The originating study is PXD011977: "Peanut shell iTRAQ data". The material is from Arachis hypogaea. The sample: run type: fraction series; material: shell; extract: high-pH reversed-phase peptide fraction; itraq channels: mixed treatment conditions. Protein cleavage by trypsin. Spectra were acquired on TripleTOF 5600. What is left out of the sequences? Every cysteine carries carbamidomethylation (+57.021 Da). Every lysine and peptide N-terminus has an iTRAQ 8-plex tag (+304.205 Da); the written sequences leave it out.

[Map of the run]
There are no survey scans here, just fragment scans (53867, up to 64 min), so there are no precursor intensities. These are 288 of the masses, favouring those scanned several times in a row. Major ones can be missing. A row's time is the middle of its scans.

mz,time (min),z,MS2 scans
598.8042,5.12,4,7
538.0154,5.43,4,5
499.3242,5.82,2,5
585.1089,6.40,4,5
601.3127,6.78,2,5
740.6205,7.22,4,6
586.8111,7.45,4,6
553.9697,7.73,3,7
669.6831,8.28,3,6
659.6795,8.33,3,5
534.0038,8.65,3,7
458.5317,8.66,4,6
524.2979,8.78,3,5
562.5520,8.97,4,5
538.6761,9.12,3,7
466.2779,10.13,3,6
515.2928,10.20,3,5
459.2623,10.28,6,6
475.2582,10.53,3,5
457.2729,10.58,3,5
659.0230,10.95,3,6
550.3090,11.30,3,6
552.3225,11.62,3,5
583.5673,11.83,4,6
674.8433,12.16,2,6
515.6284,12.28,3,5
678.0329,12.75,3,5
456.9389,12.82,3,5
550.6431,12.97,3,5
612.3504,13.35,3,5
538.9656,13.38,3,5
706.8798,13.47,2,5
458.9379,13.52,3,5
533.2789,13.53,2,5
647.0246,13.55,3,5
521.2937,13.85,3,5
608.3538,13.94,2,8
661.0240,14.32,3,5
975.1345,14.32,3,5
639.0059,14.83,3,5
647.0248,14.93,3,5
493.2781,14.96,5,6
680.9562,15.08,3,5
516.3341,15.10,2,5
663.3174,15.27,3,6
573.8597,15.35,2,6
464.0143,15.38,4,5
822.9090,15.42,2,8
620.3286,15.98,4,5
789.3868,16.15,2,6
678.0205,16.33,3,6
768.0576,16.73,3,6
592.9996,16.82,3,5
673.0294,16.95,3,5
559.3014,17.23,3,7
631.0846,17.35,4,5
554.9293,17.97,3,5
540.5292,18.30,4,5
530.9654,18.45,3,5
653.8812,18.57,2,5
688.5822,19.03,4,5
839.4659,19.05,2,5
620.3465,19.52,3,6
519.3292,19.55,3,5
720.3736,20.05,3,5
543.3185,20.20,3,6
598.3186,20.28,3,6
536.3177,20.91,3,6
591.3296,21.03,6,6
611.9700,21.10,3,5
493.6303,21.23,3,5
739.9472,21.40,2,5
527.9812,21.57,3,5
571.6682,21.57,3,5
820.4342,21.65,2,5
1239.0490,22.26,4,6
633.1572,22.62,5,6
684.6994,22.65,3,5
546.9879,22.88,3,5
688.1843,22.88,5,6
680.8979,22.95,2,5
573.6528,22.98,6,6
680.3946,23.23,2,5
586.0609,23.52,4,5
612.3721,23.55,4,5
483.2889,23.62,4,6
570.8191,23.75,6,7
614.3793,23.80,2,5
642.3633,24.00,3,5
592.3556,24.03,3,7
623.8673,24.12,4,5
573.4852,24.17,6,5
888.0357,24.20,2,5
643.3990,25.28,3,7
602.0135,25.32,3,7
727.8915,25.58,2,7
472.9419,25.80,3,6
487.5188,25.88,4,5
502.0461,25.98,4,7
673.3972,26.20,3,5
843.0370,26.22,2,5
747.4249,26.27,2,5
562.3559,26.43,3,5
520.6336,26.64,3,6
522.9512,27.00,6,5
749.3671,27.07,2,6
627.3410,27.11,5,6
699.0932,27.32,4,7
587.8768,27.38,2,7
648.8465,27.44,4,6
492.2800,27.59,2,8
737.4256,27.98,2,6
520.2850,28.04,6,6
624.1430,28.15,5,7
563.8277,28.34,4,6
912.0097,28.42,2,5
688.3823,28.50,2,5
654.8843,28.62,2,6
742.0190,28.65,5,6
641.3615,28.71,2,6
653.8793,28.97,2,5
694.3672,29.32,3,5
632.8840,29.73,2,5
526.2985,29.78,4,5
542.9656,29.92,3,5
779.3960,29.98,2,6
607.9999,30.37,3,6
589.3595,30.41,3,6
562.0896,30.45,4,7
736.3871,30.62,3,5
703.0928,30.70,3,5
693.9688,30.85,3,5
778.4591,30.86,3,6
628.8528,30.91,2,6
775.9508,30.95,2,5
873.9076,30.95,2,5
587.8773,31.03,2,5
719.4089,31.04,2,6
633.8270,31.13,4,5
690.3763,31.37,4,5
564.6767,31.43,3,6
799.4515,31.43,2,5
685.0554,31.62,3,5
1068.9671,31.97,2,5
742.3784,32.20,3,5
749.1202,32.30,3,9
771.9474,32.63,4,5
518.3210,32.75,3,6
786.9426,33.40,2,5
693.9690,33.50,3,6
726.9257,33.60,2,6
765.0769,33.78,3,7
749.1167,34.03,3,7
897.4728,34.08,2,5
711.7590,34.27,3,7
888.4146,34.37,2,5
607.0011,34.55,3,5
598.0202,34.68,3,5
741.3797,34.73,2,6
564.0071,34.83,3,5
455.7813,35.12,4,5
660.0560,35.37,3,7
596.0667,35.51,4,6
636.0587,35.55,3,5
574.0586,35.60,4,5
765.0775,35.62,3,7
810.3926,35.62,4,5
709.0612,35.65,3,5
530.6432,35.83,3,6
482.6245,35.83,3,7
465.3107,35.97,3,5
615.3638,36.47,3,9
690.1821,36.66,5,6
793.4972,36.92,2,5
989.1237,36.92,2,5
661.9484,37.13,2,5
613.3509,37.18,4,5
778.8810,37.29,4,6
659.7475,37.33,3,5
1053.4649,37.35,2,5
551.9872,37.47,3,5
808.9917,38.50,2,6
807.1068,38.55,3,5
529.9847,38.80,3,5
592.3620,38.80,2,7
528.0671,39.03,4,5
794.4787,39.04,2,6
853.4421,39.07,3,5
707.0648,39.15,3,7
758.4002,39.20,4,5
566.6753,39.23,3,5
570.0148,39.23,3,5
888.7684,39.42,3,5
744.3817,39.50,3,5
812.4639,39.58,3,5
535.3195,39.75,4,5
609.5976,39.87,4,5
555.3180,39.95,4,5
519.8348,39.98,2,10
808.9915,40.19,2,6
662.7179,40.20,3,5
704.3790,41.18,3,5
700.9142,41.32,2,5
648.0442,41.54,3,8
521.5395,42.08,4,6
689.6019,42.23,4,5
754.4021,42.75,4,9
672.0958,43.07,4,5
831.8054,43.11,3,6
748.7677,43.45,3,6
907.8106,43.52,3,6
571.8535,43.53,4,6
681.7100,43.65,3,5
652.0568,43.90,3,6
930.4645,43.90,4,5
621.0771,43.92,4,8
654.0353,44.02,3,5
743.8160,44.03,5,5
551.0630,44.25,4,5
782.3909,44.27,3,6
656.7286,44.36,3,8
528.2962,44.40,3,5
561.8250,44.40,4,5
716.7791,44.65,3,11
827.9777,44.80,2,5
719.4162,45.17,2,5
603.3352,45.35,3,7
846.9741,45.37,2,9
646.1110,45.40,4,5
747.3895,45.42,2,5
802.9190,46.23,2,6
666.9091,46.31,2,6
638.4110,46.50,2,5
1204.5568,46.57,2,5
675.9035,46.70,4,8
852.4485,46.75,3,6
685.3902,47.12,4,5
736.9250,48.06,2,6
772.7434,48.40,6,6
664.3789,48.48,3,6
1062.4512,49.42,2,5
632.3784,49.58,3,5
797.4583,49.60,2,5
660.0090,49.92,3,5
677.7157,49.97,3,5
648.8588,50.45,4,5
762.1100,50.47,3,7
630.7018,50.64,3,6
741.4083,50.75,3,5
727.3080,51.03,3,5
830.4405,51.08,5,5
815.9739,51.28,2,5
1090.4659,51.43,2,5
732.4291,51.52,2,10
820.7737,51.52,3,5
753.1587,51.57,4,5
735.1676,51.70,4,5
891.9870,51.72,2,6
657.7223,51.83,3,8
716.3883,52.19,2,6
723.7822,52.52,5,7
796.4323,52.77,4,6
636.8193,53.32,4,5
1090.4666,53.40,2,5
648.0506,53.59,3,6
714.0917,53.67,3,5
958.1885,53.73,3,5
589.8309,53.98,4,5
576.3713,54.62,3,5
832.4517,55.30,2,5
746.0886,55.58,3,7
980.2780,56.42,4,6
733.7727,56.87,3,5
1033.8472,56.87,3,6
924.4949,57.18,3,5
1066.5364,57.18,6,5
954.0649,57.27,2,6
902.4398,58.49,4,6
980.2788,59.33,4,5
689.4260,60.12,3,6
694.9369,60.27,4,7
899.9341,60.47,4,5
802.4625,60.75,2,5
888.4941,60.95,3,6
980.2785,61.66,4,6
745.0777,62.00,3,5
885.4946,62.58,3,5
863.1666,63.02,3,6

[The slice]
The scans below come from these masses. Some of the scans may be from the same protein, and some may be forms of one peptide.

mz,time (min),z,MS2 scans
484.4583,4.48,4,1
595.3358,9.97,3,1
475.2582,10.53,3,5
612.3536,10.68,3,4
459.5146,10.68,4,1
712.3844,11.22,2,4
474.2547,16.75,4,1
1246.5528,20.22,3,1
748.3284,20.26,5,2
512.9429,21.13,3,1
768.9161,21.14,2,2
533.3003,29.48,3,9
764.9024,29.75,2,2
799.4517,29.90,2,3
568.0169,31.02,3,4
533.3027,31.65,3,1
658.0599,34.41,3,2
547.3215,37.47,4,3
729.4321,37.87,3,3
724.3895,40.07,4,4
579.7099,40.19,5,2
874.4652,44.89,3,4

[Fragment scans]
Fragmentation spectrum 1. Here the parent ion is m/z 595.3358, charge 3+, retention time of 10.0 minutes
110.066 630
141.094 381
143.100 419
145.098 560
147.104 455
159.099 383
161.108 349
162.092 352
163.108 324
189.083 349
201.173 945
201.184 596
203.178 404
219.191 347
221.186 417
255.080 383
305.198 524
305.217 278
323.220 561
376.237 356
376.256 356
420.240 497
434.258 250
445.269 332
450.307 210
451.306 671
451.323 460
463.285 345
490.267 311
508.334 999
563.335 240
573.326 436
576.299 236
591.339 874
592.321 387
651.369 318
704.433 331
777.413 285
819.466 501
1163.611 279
Proposed peptide: ASQIDSQEIGK
Conf.: 0.99
Source protein: F-box domain-containing protein (Ahy_B09g098715, A0A444XSN7)
Peak annotations: cleaved tag at 305.217 | b1 at 376.256 | b2-H2O at 445.269 | y1 at 451.323 | b2 at 463.285 | y2 at 508.334 | b3-H2O at 573.326 | b3 at 591.339 | b4 at 704.433 | b5 at 819.466 | b8 at 1163.611

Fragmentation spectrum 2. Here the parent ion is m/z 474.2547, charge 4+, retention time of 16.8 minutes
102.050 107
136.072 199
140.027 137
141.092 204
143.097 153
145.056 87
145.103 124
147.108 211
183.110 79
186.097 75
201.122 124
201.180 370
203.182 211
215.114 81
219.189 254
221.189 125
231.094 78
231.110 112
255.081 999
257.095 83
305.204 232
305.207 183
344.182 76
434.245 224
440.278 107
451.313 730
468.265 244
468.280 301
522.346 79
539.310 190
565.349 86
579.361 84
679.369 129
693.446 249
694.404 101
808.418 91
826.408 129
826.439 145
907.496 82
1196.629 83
Proposed peptide: YAGTEVEFNGAK
Conf.: 0.90
Source protein: 20 kDa chaperonin, chloroplastic (Ahy_B03g065281, A0A445A189)
Peak annotations: a1 at 440.278 | y1 at 451.313 | b1 at 468.280 | y2 at 522.346 | b2 at 539.310 | b4-H2O at 679.369 | b5-H2O at 808.418 | b5 at 826.439 | b6-H2O at 907.496

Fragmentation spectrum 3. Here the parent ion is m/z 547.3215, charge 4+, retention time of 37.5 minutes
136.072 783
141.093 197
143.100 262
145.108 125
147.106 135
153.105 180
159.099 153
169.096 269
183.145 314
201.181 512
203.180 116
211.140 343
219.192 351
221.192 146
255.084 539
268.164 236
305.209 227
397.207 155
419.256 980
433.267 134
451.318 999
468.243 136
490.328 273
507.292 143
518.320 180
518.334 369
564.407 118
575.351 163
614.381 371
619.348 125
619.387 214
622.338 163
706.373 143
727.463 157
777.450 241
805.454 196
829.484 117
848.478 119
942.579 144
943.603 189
Proposed peptide: NVTPILPAVEAYYK
Conf.: 0.99
Source protein: Uncharacterized protein (Ahy_A10g047235, A0A445B242)
Peak annotations: internal PAV at 268.164 | internal PAVE at 397.207 | b1 at 419.256 | y1 at 451.318 | internal PAVEA at 468.243 | a2 at 490.328 | b2 at 518.320 | y2 at 614.381 | y3 at 777.450 | y4 at 848.478 | b6 at 942.579

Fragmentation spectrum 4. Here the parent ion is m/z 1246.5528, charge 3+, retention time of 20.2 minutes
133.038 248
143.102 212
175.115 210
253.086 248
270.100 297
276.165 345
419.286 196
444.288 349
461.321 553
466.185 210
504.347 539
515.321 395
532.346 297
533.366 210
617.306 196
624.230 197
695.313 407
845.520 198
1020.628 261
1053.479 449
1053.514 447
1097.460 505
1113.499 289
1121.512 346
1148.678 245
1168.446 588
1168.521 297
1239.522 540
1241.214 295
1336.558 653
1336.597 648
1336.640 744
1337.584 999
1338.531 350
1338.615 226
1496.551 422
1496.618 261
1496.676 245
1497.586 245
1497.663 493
Proposed peptide: RAPPFFQCTCGDTFDHCPAACNQCVCTR
Conf.: 0.90
Source protein: Bowman-Birk type proteinase inhibitor B-II (DS421_19g657400, A0A6B9V9B1)
Peak annotations: y2 at 276.165 | b1 at 461.321 | internal HCPA at 466.185 | a2 at 504.347 | b2-NH3 at 515.321 | b2 at 532.346 | internal PPFFQ at 617.306 | b16^2+ at 1121.512 | y9 at 1168.446 | y10 at 1239.522 | y11 at 1336.558 | y24-H2O^2+ at 1497.586

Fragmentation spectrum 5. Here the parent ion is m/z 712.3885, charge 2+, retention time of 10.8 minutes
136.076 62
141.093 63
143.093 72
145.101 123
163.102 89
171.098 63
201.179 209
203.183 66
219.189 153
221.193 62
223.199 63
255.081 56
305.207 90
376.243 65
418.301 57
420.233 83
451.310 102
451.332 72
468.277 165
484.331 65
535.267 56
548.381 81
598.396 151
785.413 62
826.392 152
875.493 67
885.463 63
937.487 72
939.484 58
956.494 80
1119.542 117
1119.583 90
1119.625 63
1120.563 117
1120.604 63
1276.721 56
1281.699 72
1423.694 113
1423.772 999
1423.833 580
Proposed peptide: YAGN(+0.98)DFK
Conf.: 0.90
Source protein: 20 kDa chaperonin, chloroplastic (Ahy_B03g065281, A0A445A189)
Peak annotations: imm Y at 136.076 | y1 at 451.310 | b1 at 468.277 | y2 at 598.396 | b5 at 826.392 | y5 at 885.463 | y6-NH3 at 939.484 | y6 at 956.494 | precursor at 1423.772

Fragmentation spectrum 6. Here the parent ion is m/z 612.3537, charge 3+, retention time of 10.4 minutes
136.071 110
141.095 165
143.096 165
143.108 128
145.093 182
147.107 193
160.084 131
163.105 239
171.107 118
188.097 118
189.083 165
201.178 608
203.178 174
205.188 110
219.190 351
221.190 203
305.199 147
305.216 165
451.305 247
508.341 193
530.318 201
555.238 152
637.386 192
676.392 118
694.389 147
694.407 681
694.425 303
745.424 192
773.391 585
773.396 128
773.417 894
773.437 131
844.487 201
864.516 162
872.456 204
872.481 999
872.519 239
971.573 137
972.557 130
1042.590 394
Proposed peptide: PQGGEVVAVGEGK
Conf.: 0.99
Source protein: a variant or close relative of 20 kDa chaperonin, chloroplastic (Ahy_B03g065281, A0A445A189)
Peak annotations: cleaved tag at 305.216 | y2 at 508.341 | y3 at 637.386 | y4-H2O at 676.392 | y4 at 694.407 | b5 at 773.417 | a6 at 844.487 | y6 at 864.516 | b6 at 872.481 | b8 at 1042.590

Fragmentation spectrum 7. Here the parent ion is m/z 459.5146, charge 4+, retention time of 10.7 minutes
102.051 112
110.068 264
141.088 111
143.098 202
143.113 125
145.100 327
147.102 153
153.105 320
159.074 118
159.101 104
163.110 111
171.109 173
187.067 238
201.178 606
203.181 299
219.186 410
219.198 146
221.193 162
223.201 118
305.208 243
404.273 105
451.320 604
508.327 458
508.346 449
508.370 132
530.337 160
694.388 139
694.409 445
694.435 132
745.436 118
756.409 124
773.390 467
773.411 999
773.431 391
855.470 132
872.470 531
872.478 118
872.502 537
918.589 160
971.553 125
Same neutral mass as scan 6, at another charge and at about the same time. Recurring here: that scan's b5, b6, y2 and y4.
Proposed peptide: PQGGEVVAVGEGK
Conf.: 0.99
Source protein: a variant or close relative of 20 kDa chaperonin, chloroplastic (Ahy_B03g065281, A0A445A189)
Peak annotations: y1 at 451.320 | y2 at 508.346 | y4 at 694.409 | b5 at 773.411 | b6 at 872.478 | b7 at 971.553

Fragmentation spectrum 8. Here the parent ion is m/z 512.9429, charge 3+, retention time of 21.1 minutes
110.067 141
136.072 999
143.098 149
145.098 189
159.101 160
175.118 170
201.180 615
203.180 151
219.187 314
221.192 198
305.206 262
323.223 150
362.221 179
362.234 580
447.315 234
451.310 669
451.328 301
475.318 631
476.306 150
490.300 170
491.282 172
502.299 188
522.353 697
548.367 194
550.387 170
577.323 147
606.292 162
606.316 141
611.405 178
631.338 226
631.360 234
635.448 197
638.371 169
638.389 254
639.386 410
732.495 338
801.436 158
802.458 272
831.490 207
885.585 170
Proposed peptide: GQSESIEDVLR
Conf.: 0.90
Source protein: Uncharacterized protein (Ahy_A10g046965, A0A445B125)
Peak annotations: y1 at 175.118 | b1 at 362.234 | y4 at 502.299 | b3 at 577.323 | y5 at 631.338

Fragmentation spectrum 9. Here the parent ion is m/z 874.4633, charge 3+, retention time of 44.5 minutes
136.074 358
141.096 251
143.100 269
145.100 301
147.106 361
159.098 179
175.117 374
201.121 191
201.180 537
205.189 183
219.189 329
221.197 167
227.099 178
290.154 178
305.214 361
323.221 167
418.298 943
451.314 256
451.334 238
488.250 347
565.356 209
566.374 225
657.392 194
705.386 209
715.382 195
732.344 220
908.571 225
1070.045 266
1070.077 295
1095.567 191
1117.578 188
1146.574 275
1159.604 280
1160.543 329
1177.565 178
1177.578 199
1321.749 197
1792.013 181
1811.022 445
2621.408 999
Proposed peptide: LFLFTASTTSAPPSFSTDRDR
Conf.: 0.60
Source protein: PB1 domain-containing protein (Ahy_B03g063320, A0A444ZX26), if the peptide is right
Peak annotations: y1 at 175.117 | cleaved tag at 305.214 | b1 at 418.298 | b2 at 565.356 | b5-H2O at 908.571 | y10-NH3 at 1160.543 | y10 at 1177.565

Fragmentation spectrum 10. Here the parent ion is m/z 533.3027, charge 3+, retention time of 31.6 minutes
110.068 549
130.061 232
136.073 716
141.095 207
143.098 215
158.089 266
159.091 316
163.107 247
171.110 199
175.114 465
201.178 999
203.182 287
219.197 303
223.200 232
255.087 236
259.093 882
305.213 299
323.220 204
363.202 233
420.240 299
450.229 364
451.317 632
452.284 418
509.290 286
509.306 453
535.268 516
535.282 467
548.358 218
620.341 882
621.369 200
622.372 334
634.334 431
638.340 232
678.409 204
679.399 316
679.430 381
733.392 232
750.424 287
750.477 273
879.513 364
Proposed peptide: FGLGAEVGISTSR
Conf.: 0.99
Source protein: Delta-1-pyrroline-5-carboxylate synthase (Ahy_B04g072623, A0A444ZNE3)
Peak annotations: cleaved tag at 305.213 | y3 at 363.202 | y4 at 450.229 | b1 at 452.284 | b2 at 509.306 | y6 at 620.341

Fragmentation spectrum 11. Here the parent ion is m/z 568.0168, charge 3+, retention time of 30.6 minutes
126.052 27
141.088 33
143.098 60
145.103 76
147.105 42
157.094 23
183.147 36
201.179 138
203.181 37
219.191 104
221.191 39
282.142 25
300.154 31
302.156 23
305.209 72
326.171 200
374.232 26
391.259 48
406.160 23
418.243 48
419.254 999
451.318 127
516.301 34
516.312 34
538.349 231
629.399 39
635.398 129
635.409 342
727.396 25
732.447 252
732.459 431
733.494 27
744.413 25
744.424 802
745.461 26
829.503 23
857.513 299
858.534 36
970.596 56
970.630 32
Proposed peptide: NPLDLLPPSK
Conf.: 0.99
Source protein: Elongation factor 1-gamma (Ahy_B02g058118, A0A445ADV8)
Peak annotations: internal PLD at 326.171 | a1 at 391.259 | b1 at 419.254 | y1 at 451.318 | b2 at 516.312 | y2 at 538.349 | b3 at 629.399 | y3 at 635.398 | b4-NH3 at 727.396 | y4 at 732.459 | b4 at 744.424 | b5 at 857.513 | b6 at 970.596

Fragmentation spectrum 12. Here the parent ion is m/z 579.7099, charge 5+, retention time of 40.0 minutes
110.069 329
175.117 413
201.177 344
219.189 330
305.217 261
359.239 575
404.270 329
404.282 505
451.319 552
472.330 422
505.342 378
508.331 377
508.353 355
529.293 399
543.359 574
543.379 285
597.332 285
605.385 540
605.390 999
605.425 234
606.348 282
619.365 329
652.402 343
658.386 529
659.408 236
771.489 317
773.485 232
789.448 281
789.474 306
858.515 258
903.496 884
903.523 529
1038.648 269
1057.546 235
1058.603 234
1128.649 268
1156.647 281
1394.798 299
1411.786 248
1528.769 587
Proposed peptide: VTFHNPGVQEDPACGPLLDAIAIR
Conf.: 0.99
Source protein: DUF642 domain-containing protein (Ahy_B08g091074, A0A444Y1E4)
Peak annotations: imm H at 110.069 | y1 at 175.117 | y3 at 359.239 | b1 at 404.282 | y4 at 472.330 | b7^2+ at 529.293 | y5 at 543.359 | b3 at 652.402 | y6 at 658.386 | b4 at 789.448 | b5 at 903.496 | y10 at 1038.648 | a8 at 1128.649 | b8 at 1156.647 | b11 at 1528.769

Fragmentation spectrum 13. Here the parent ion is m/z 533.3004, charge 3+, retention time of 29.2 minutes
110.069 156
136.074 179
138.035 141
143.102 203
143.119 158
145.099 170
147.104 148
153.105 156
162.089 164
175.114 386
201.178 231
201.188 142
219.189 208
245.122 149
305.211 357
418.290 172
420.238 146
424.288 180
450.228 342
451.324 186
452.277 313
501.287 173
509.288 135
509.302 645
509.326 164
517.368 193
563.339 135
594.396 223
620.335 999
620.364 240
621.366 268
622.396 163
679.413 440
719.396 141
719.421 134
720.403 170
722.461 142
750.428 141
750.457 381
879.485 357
Same precursor as scan 10, but 2 min earlier. Shared peaks include scan 10's b1, b2, y4 and y6.
Proposed peptide: FGLGAEVGISTSR
Conf.: 0.99
Source protein: Delta-1-pyrroline-5-carboxylate synthase (Ahy_B04g072623, A0A444ZNE3)
Peak annotations: y2-NH3 at 245.122 | cleaved tag at 305.211 | a1 at 424.288 | y4 at 450.228 | b1 at 452.277 | b2 at 509.302 | a3 at 594.396 | y6 at 620.335 | b3 at 622.396 | b4 at 679.413 | y7 at 719.396 | b5 at 750.457 | b6 at 879.485

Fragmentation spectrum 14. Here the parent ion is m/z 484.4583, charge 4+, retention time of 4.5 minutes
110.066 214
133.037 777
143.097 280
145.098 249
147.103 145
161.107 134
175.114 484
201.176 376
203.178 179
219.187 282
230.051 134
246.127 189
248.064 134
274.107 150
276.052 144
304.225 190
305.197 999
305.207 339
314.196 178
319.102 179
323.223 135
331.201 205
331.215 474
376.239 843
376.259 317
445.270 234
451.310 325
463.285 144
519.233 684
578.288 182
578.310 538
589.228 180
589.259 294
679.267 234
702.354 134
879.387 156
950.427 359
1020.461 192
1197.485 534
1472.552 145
Proposed peptide: ASDCCSACICDRR
Conf.: 0.99
Source protein: Bowman-Birk type proteinase inhibitor B-II (DS421_19g657400, A0A6B9V9B1)
Peak annotations: y2-NH3 at 314.196 | y2 at 331.215 | b2-H2O at 445.270 | b2 at 463.285 | y8^2+ at 519.233 | b3 at 578.310 | y4-NH3 at 589.259 | y10^2+ at 679.267 | y6 at 879.387 | y7 at 950.427 | y9 at 1197.485 | y11 at 1472.552

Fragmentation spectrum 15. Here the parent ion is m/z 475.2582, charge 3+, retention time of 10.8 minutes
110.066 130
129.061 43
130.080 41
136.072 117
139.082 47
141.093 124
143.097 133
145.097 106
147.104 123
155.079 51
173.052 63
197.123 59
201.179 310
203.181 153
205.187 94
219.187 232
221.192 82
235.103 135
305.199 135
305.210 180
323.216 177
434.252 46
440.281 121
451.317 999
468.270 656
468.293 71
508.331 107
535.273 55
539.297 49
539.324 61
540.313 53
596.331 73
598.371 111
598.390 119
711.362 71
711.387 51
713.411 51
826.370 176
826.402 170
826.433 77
Same neutral mass as scan 5, at another charge and at about the same time. The peaks in common include scan 5's b1, b5, y1 and y2.
Proposed peptide: YAGN(+0.98)DFK
Conf.: 0.95
Source protein: 20 kDa chaperonin, chloroplastic (Ahy_B03g065281, A0A445A189)
Peak annotations: cleaved tag at 305.210 | a1 at 440.281 | y1 at 451.317 | b1 at 468.270 | b3 at 596.331 | y2 at 598.390 | b4 at 711.362 | y3 at 713.411 | b5 at 826.402

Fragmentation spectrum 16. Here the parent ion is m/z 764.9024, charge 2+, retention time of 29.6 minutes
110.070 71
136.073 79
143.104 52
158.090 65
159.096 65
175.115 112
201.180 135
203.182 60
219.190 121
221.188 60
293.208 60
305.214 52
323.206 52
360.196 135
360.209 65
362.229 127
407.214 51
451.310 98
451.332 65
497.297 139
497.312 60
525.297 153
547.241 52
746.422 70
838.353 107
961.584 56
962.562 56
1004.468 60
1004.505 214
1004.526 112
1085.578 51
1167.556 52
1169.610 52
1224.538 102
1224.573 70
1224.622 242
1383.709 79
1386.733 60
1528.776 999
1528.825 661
Proposed peptide: GYPVWFDANR
Conf.: 0.90
Source protein: glycerate dehydrogenase (DS421_19g670680, A0A6B9VGE8)
Peak annotations: imm Y at 136.073 | y1-NH3 at 158.090 | cleaved tag at 305.214 | y3 at 360.196 | b1 at 362.229 | a2 at 497.297 | b2 at 525.297 | y8 at 1004.505 | y9 at 1167.556 | b7 at 1169.610 | precursor at 1528.776

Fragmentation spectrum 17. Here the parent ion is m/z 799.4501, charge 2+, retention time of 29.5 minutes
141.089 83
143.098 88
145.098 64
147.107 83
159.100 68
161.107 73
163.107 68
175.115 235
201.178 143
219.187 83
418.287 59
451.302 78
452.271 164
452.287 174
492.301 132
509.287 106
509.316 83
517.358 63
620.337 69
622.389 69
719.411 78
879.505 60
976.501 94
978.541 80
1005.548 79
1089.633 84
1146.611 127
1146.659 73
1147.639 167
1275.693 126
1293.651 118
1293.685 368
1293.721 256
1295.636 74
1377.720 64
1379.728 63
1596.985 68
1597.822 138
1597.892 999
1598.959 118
Same neutral mass as scan 13, in a different charge state and at about the same time. Recurring here: scan 13's b1, b3, b6, y6 and y7.
Proposed peptide: FGLGAEVGISTSR
Conf.: 0.90
Source protein: Delta-1-pyrroline-5-carboxylate synthase (Ahy_B04g072623, A0A444ZNE3)
Peak annotations: b1 at 452.287 | y6 at 620.337 | b3 at 622.389 | y7 at 719.411 | b6 at 879.505 | y10 at 976.501 | b7 at 978.541 | y12 at 1146.611 | precursor at 1597.892

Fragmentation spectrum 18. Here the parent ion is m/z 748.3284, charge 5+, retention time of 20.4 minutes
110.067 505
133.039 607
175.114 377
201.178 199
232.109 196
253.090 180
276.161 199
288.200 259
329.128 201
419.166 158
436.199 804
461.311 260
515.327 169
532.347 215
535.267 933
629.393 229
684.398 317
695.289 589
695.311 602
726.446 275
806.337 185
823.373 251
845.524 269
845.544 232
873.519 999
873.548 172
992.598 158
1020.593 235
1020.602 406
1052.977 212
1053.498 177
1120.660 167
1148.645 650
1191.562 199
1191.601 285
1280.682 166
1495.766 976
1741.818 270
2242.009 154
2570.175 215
Proposed peptide: RAPPFFQCTCGDTFDHCPAACNQCVCTR
Conf.: 0.99
Source protein: Bowman-Birk type proteinase inhibitor B-II (DS421_19g657400, A0A6B9V9B1)
Peak annotations: internal DH at 253.090 | internal CPA at 329.128 | y3-NH3 at 419.166 | y3 at 436.199 | b1 at 461.311 | b2-NH3 at 515.327 | b2 at 532.347 | y4 at 535.267 | b3 at 629.393 | y5 at 695.289 | b4 at 726.446 | y6-NH3 at 806.337 | a5 at 845.524 | b5 at 873.519 | a6 at 992.598 | b6 at 1020.593 | b15^2+ at 1052.977 | b7 at 1148.645 | b12 at 1741.818 | b16 at 2242.009 | b19 at 2570.175

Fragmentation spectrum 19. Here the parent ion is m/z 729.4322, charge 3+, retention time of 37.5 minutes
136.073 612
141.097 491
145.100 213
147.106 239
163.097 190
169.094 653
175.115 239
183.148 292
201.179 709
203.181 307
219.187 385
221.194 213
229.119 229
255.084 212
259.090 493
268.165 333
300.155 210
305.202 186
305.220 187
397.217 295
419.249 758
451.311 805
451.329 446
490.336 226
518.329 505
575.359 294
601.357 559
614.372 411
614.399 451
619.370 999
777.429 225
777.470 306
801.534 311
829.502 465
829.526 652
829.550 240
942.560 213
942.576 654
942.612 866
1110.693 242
Same neutral mass as scan 3, at another charge and at about the same time. Recurring here: scan 3's b1, b2, b6, y1 and y2.
Proposed peptide: NVTPILPAVEAYYK
Conf.: 0.99
Source protein: Uncharacterized protein (Ahy_A10g047235, A0A445B242)
Peak annotations: imm Y at 136.073 | internal PAV at 268.165 | b1 at 419.249 | y1 at 451.311 | a2 at 490.336 | b2 at 518.329 | b3-H2O at 601.357 | y2 at 614.372 | b3 at 619.370 | y3 at 777.429 | b5 at 829.502 | b6 at 942.576 | b8 at 1110.693

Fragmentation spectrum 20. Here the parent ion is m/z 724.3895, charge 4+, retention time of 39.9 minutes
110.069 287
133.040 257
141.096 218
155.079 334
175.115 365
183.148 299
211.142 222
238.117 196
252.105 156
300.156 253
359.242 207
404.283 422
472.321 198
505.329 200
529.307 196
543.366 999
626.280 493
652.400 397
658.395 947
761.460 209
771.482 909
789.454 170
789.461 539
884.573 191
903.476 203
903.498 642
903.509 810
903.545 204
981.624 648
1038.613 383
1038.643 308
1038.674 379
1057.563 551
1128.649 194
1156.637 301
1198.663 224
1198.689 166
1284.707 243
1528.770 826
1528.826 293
The same neutral mass as scan 12, in a different charge state and at about the same time. The peaks in common include scan 12's b5, b8, b11, y3, y4, y5, y6 and y10.
Proposed peptide: VTFHNPGVQEDPACGPLLDAIAIR
Conf.: 0.99
Source protein: DUF642 domain-containing protein (Ahy_B08g091074, A0A444Y1E4)
Peak annotations: imm H at 110.069 | internal LDA at 300.156 | y3 at 359.242 | b1 at 404.283 | y4 at 472.321 | b2 at 505.329 | y5 at 543.366 | internal PGVQED at 626.280 | b3 at 652.400 | y6 at 658.395 | a4 at 761.460 | y7 at 771.482 | b4 at 789.454 | y8 at 884.573 | b5 at 903.498 | y9 at 981.624 | y10 at 1038.643 | b7 at 1057.563 | a8 at 1128.649 | b8 at 1156.637 | y11 at 1198.663 | b9 at 1284.707 | b11 at 1528.770

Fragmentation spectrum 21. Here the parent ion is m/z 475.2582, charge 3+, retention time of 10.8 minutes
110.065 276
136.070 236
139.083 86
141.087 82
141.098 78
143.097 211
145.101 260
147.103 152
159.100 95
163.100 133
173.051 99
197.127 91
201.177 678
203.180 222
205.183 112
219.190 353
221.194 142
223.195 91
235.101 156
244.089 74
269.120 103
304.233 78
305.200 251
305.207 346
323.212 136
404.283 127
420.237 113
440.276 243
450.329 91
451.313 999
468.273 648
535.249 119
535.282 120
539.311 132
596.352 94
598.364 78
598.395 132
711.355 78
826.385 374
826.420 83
Same precursor as scan 15 and at about the same time. The peaks in common include that scan's b1, b4, b5 and y1.
Proposed peptide: YAGN(+0.98)DFK
Conf.: 0.98
Source protein: 20 kDa chaperonin, chloroplastic (Ahy_B03g065281, A0A445A189)
Peak annotations: internal AGN(+0.98) at 244.089 | a1 at 440.276 | y1 at 451.313 | b1 at 468.273 | b2 at 539.311 | b4 at 711.355 | b5 at 826.385

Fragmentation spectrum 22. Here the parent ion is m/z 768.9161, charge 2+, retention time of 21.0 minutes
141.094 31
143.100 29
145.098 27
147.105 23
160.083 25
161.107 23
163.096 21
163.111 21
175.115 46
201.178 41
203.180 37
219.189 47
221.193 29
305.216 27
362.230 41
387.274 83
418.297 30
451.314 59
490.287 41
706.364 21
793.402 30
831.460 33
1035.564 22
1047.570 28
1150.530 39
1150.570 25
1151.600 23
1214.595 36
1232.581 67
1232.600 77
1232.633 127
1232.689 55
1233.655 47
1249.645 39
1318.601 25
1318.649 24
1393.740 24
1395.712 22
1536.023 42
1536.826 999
Proposed peptide: GQSESIEDVLR
Conf.: 0.99
Source protein: Uncharacterized protein (Ahy_A10g046965, A0A445B125)
Peak annotations: cleaved tag at 305.216 | b1 at 362.230 | y3 at 387.274 | b2 at 490.287 | b4 at 706.364 | b5 at 793.402 | y7 at 831.460 | b8 at 1150.570 | b9-NH3 at 1232.600 | b9 at 1249.645 | precursor at 1536.826

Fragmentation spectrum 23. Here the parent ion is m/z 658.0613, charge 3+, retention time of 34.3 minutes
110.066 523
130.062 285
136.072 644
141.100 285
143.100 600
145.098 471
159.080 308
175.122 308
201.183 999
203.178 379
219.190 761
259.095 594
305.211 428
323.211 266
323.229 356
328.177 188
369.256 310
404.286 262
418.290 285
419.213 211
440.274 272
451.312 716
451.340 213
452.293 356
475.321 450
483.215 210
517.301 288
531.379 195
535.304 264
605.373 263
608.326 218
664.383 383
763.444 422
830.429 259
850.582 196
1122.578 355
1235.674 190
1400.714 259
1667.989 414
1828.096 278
Proposed peptide: KLTEEVFAITGR
Conf.: 0.99
Source protein: Citrate synthase (Ahy_A07g031372, A0A445C3L9)
Peak annotations: y1 at 175.122 | cleaved tag at 305.211 | b1^2+ at 369.256 | y5 at 517.301 | b5^2+ at 605.373 | y6 at 664.383 | y7 at 763.444 | b2 at 850.582 | y10 at 1122.578 | y11 at 1235.674

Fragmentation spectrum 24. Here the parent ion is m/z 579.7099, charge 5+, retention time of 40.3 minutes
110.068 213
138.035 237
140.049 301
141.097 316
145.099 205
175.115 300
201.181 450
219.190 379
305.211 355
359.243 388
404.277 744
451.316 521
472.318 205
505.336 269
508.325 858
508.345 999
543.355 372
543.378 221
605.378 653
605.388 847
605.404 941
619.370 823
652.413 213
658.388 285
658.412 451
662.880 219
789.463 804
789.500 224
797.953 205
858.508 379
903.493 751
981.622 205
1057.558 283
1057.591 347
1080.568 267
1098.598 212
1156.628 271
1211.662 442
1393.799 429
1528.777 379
The same precursor as scan 12 and at about the same time. The peaks in common include that scan's b1, b4, b5, b8, b11, y3, y5 and y6.
Proposed peptide: VTFHNPGVQEDPACGPLLDAIAIR
Conf.: 0.99
Source protein: DUF642 domain-containing protein (Ahy_B08g091074, A0A444Y1E4)
Peak annotations: cleaved tag at 305.211 | y3 at 359.243 | b1 at 404.277 | y4 at 472.318 | b2 at 505.336 | y5 at 543.355 | y6 at 658.388 | b4 at 789.463 | b5 at 903.493 | y9 at 981.622 | b7 at 1057.558 | b8 at 1156.628 | b11 at 1528.777

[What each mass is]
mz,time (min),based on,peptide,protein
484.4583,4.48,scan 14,ASDCCSACICDRR,Bowman-Birk type proteinase inhibitor B-II (A0A6B9V9B1)
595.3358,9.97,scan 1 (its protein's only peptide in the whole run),ASQIDSQEIGK,F-box domain-containing protein (A0A444XSN7) (rests on one peptide)
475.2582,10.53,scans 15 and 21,YAGN(+0.98)DFK,"20 kDa chaperonin, chloroplastic (A0A445A189)"
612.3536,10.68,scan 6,PQGGEVVAVGEGK,"a variant or close relative of 20 kDa chaperonin, chloroplastic (A0A445A189)"
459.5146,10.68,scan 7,PQGGEVVAVGEGK,"a variant or close relative of 20 kDa chaperonin, chloroplastic (A0A445A189)"
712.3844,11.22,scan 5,YAGN(+0.98)DFK,"20 kDa chaperonin, chloroplastic (A0A445A189)"
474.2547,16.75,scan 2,YAGTEVEFNGAK,"20 kDa chaperonin, chloroplastic (A0A445A189)"
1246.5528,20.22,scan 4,RAPPFFQCTCGDTFDHCPAACNQCVCTR,Bowman-Birk type proteinase inhibitor B-II (A0A6B9V9B1)
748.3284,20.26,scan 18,RAPPFFQCTCGDTFDHCPAACNQCVCTR,Bowman-Birk type proteinase inhibitor B-II (A0A6B9V9B1)
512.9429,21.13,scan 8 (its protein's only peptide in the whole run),GQSESIEDVLR,Uncharacterized protein (A0A445B125) (rests on one peptide)
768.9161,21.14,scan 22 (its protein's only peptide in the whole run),GQSESIEDVLR,Uncharacterized protein (A0A445B125) (rests on one peptide)
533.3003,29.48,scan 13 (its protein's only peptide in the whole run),FGLGAEVGISTSR,Delta-1-pyrroline-5-carboxylate synthase (A0A444ZNE3) (rests on one peptide)
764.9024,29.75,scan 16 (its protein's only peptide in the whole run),GYPVWFDANR,glycerate dehydrogenase (A0A6B9VGE8) (rests on one peptide)
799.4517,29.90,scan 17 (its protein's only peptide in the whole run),FGLGAEVGISTSR,Delta-1-pyrroline-5-carboxylate synthase (A0A444ZNE3) (rests on one peptide)
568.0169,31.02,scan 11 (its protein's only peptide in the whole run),NPLDLLPPSK,Elongation factor 1-gamma (A0A445ADV8) (rests on one peptide)
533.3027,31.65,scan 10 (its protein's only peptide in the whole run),FGLGAEVGISTSR,Delta-1-pyrroline-5-carboxylate synthase (A0A444ZNE3) (rests on one peptide)
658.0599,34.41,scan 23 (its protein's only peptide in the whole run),KLTEEVFAITGR,Citrate synthase (A0A445C3L9) (rests on one peptide)
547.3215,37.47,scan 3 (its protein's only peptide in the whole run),NVTPILPAVEAYYK,Uncharacterized protein (A0A445B242) (rests on one peptide)
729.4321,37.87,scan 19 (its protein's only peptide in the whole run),NVTPILPAVEAYYK,Uncharacterized protein (A0A445B242) (rests on one peptide)
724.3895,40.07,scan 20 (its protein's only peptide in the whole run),VTFHNPGVQEDPACGPLLDAIAIR,DUF642 domain-containing protein (A0A444Y1E4) (rests on one peptide)
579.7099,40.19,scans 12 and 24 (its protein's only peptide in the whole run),VTFHNPGVQEDPACGPLLDAIAIR,DUF642 domain-containing protein (A0A444Y1E4) (rests on one peptide)
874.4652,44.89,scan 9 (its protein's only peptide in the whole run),LFLFTASTTSAPPSFSTDRDR (uncertain),"PB1 domain-containing protein (A0A444ZX26), if the peptide is right (rests on one peptide)"

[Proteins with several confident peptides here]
- Scans 2, 5, 6, 7, 15 and 21: 3 peptides of 20 kDa chaperonin, chloroplastic (Ahy_B03g065281, A0A445A189) or of its close relatives.
- Scans 4, 14 and 18: 2 peptides of Bowman-Birk type proteinase inhibitor B-II (DS421_19g657400, A0A6B9V9B1). These scans cover residues 52-91 of its 113 residues.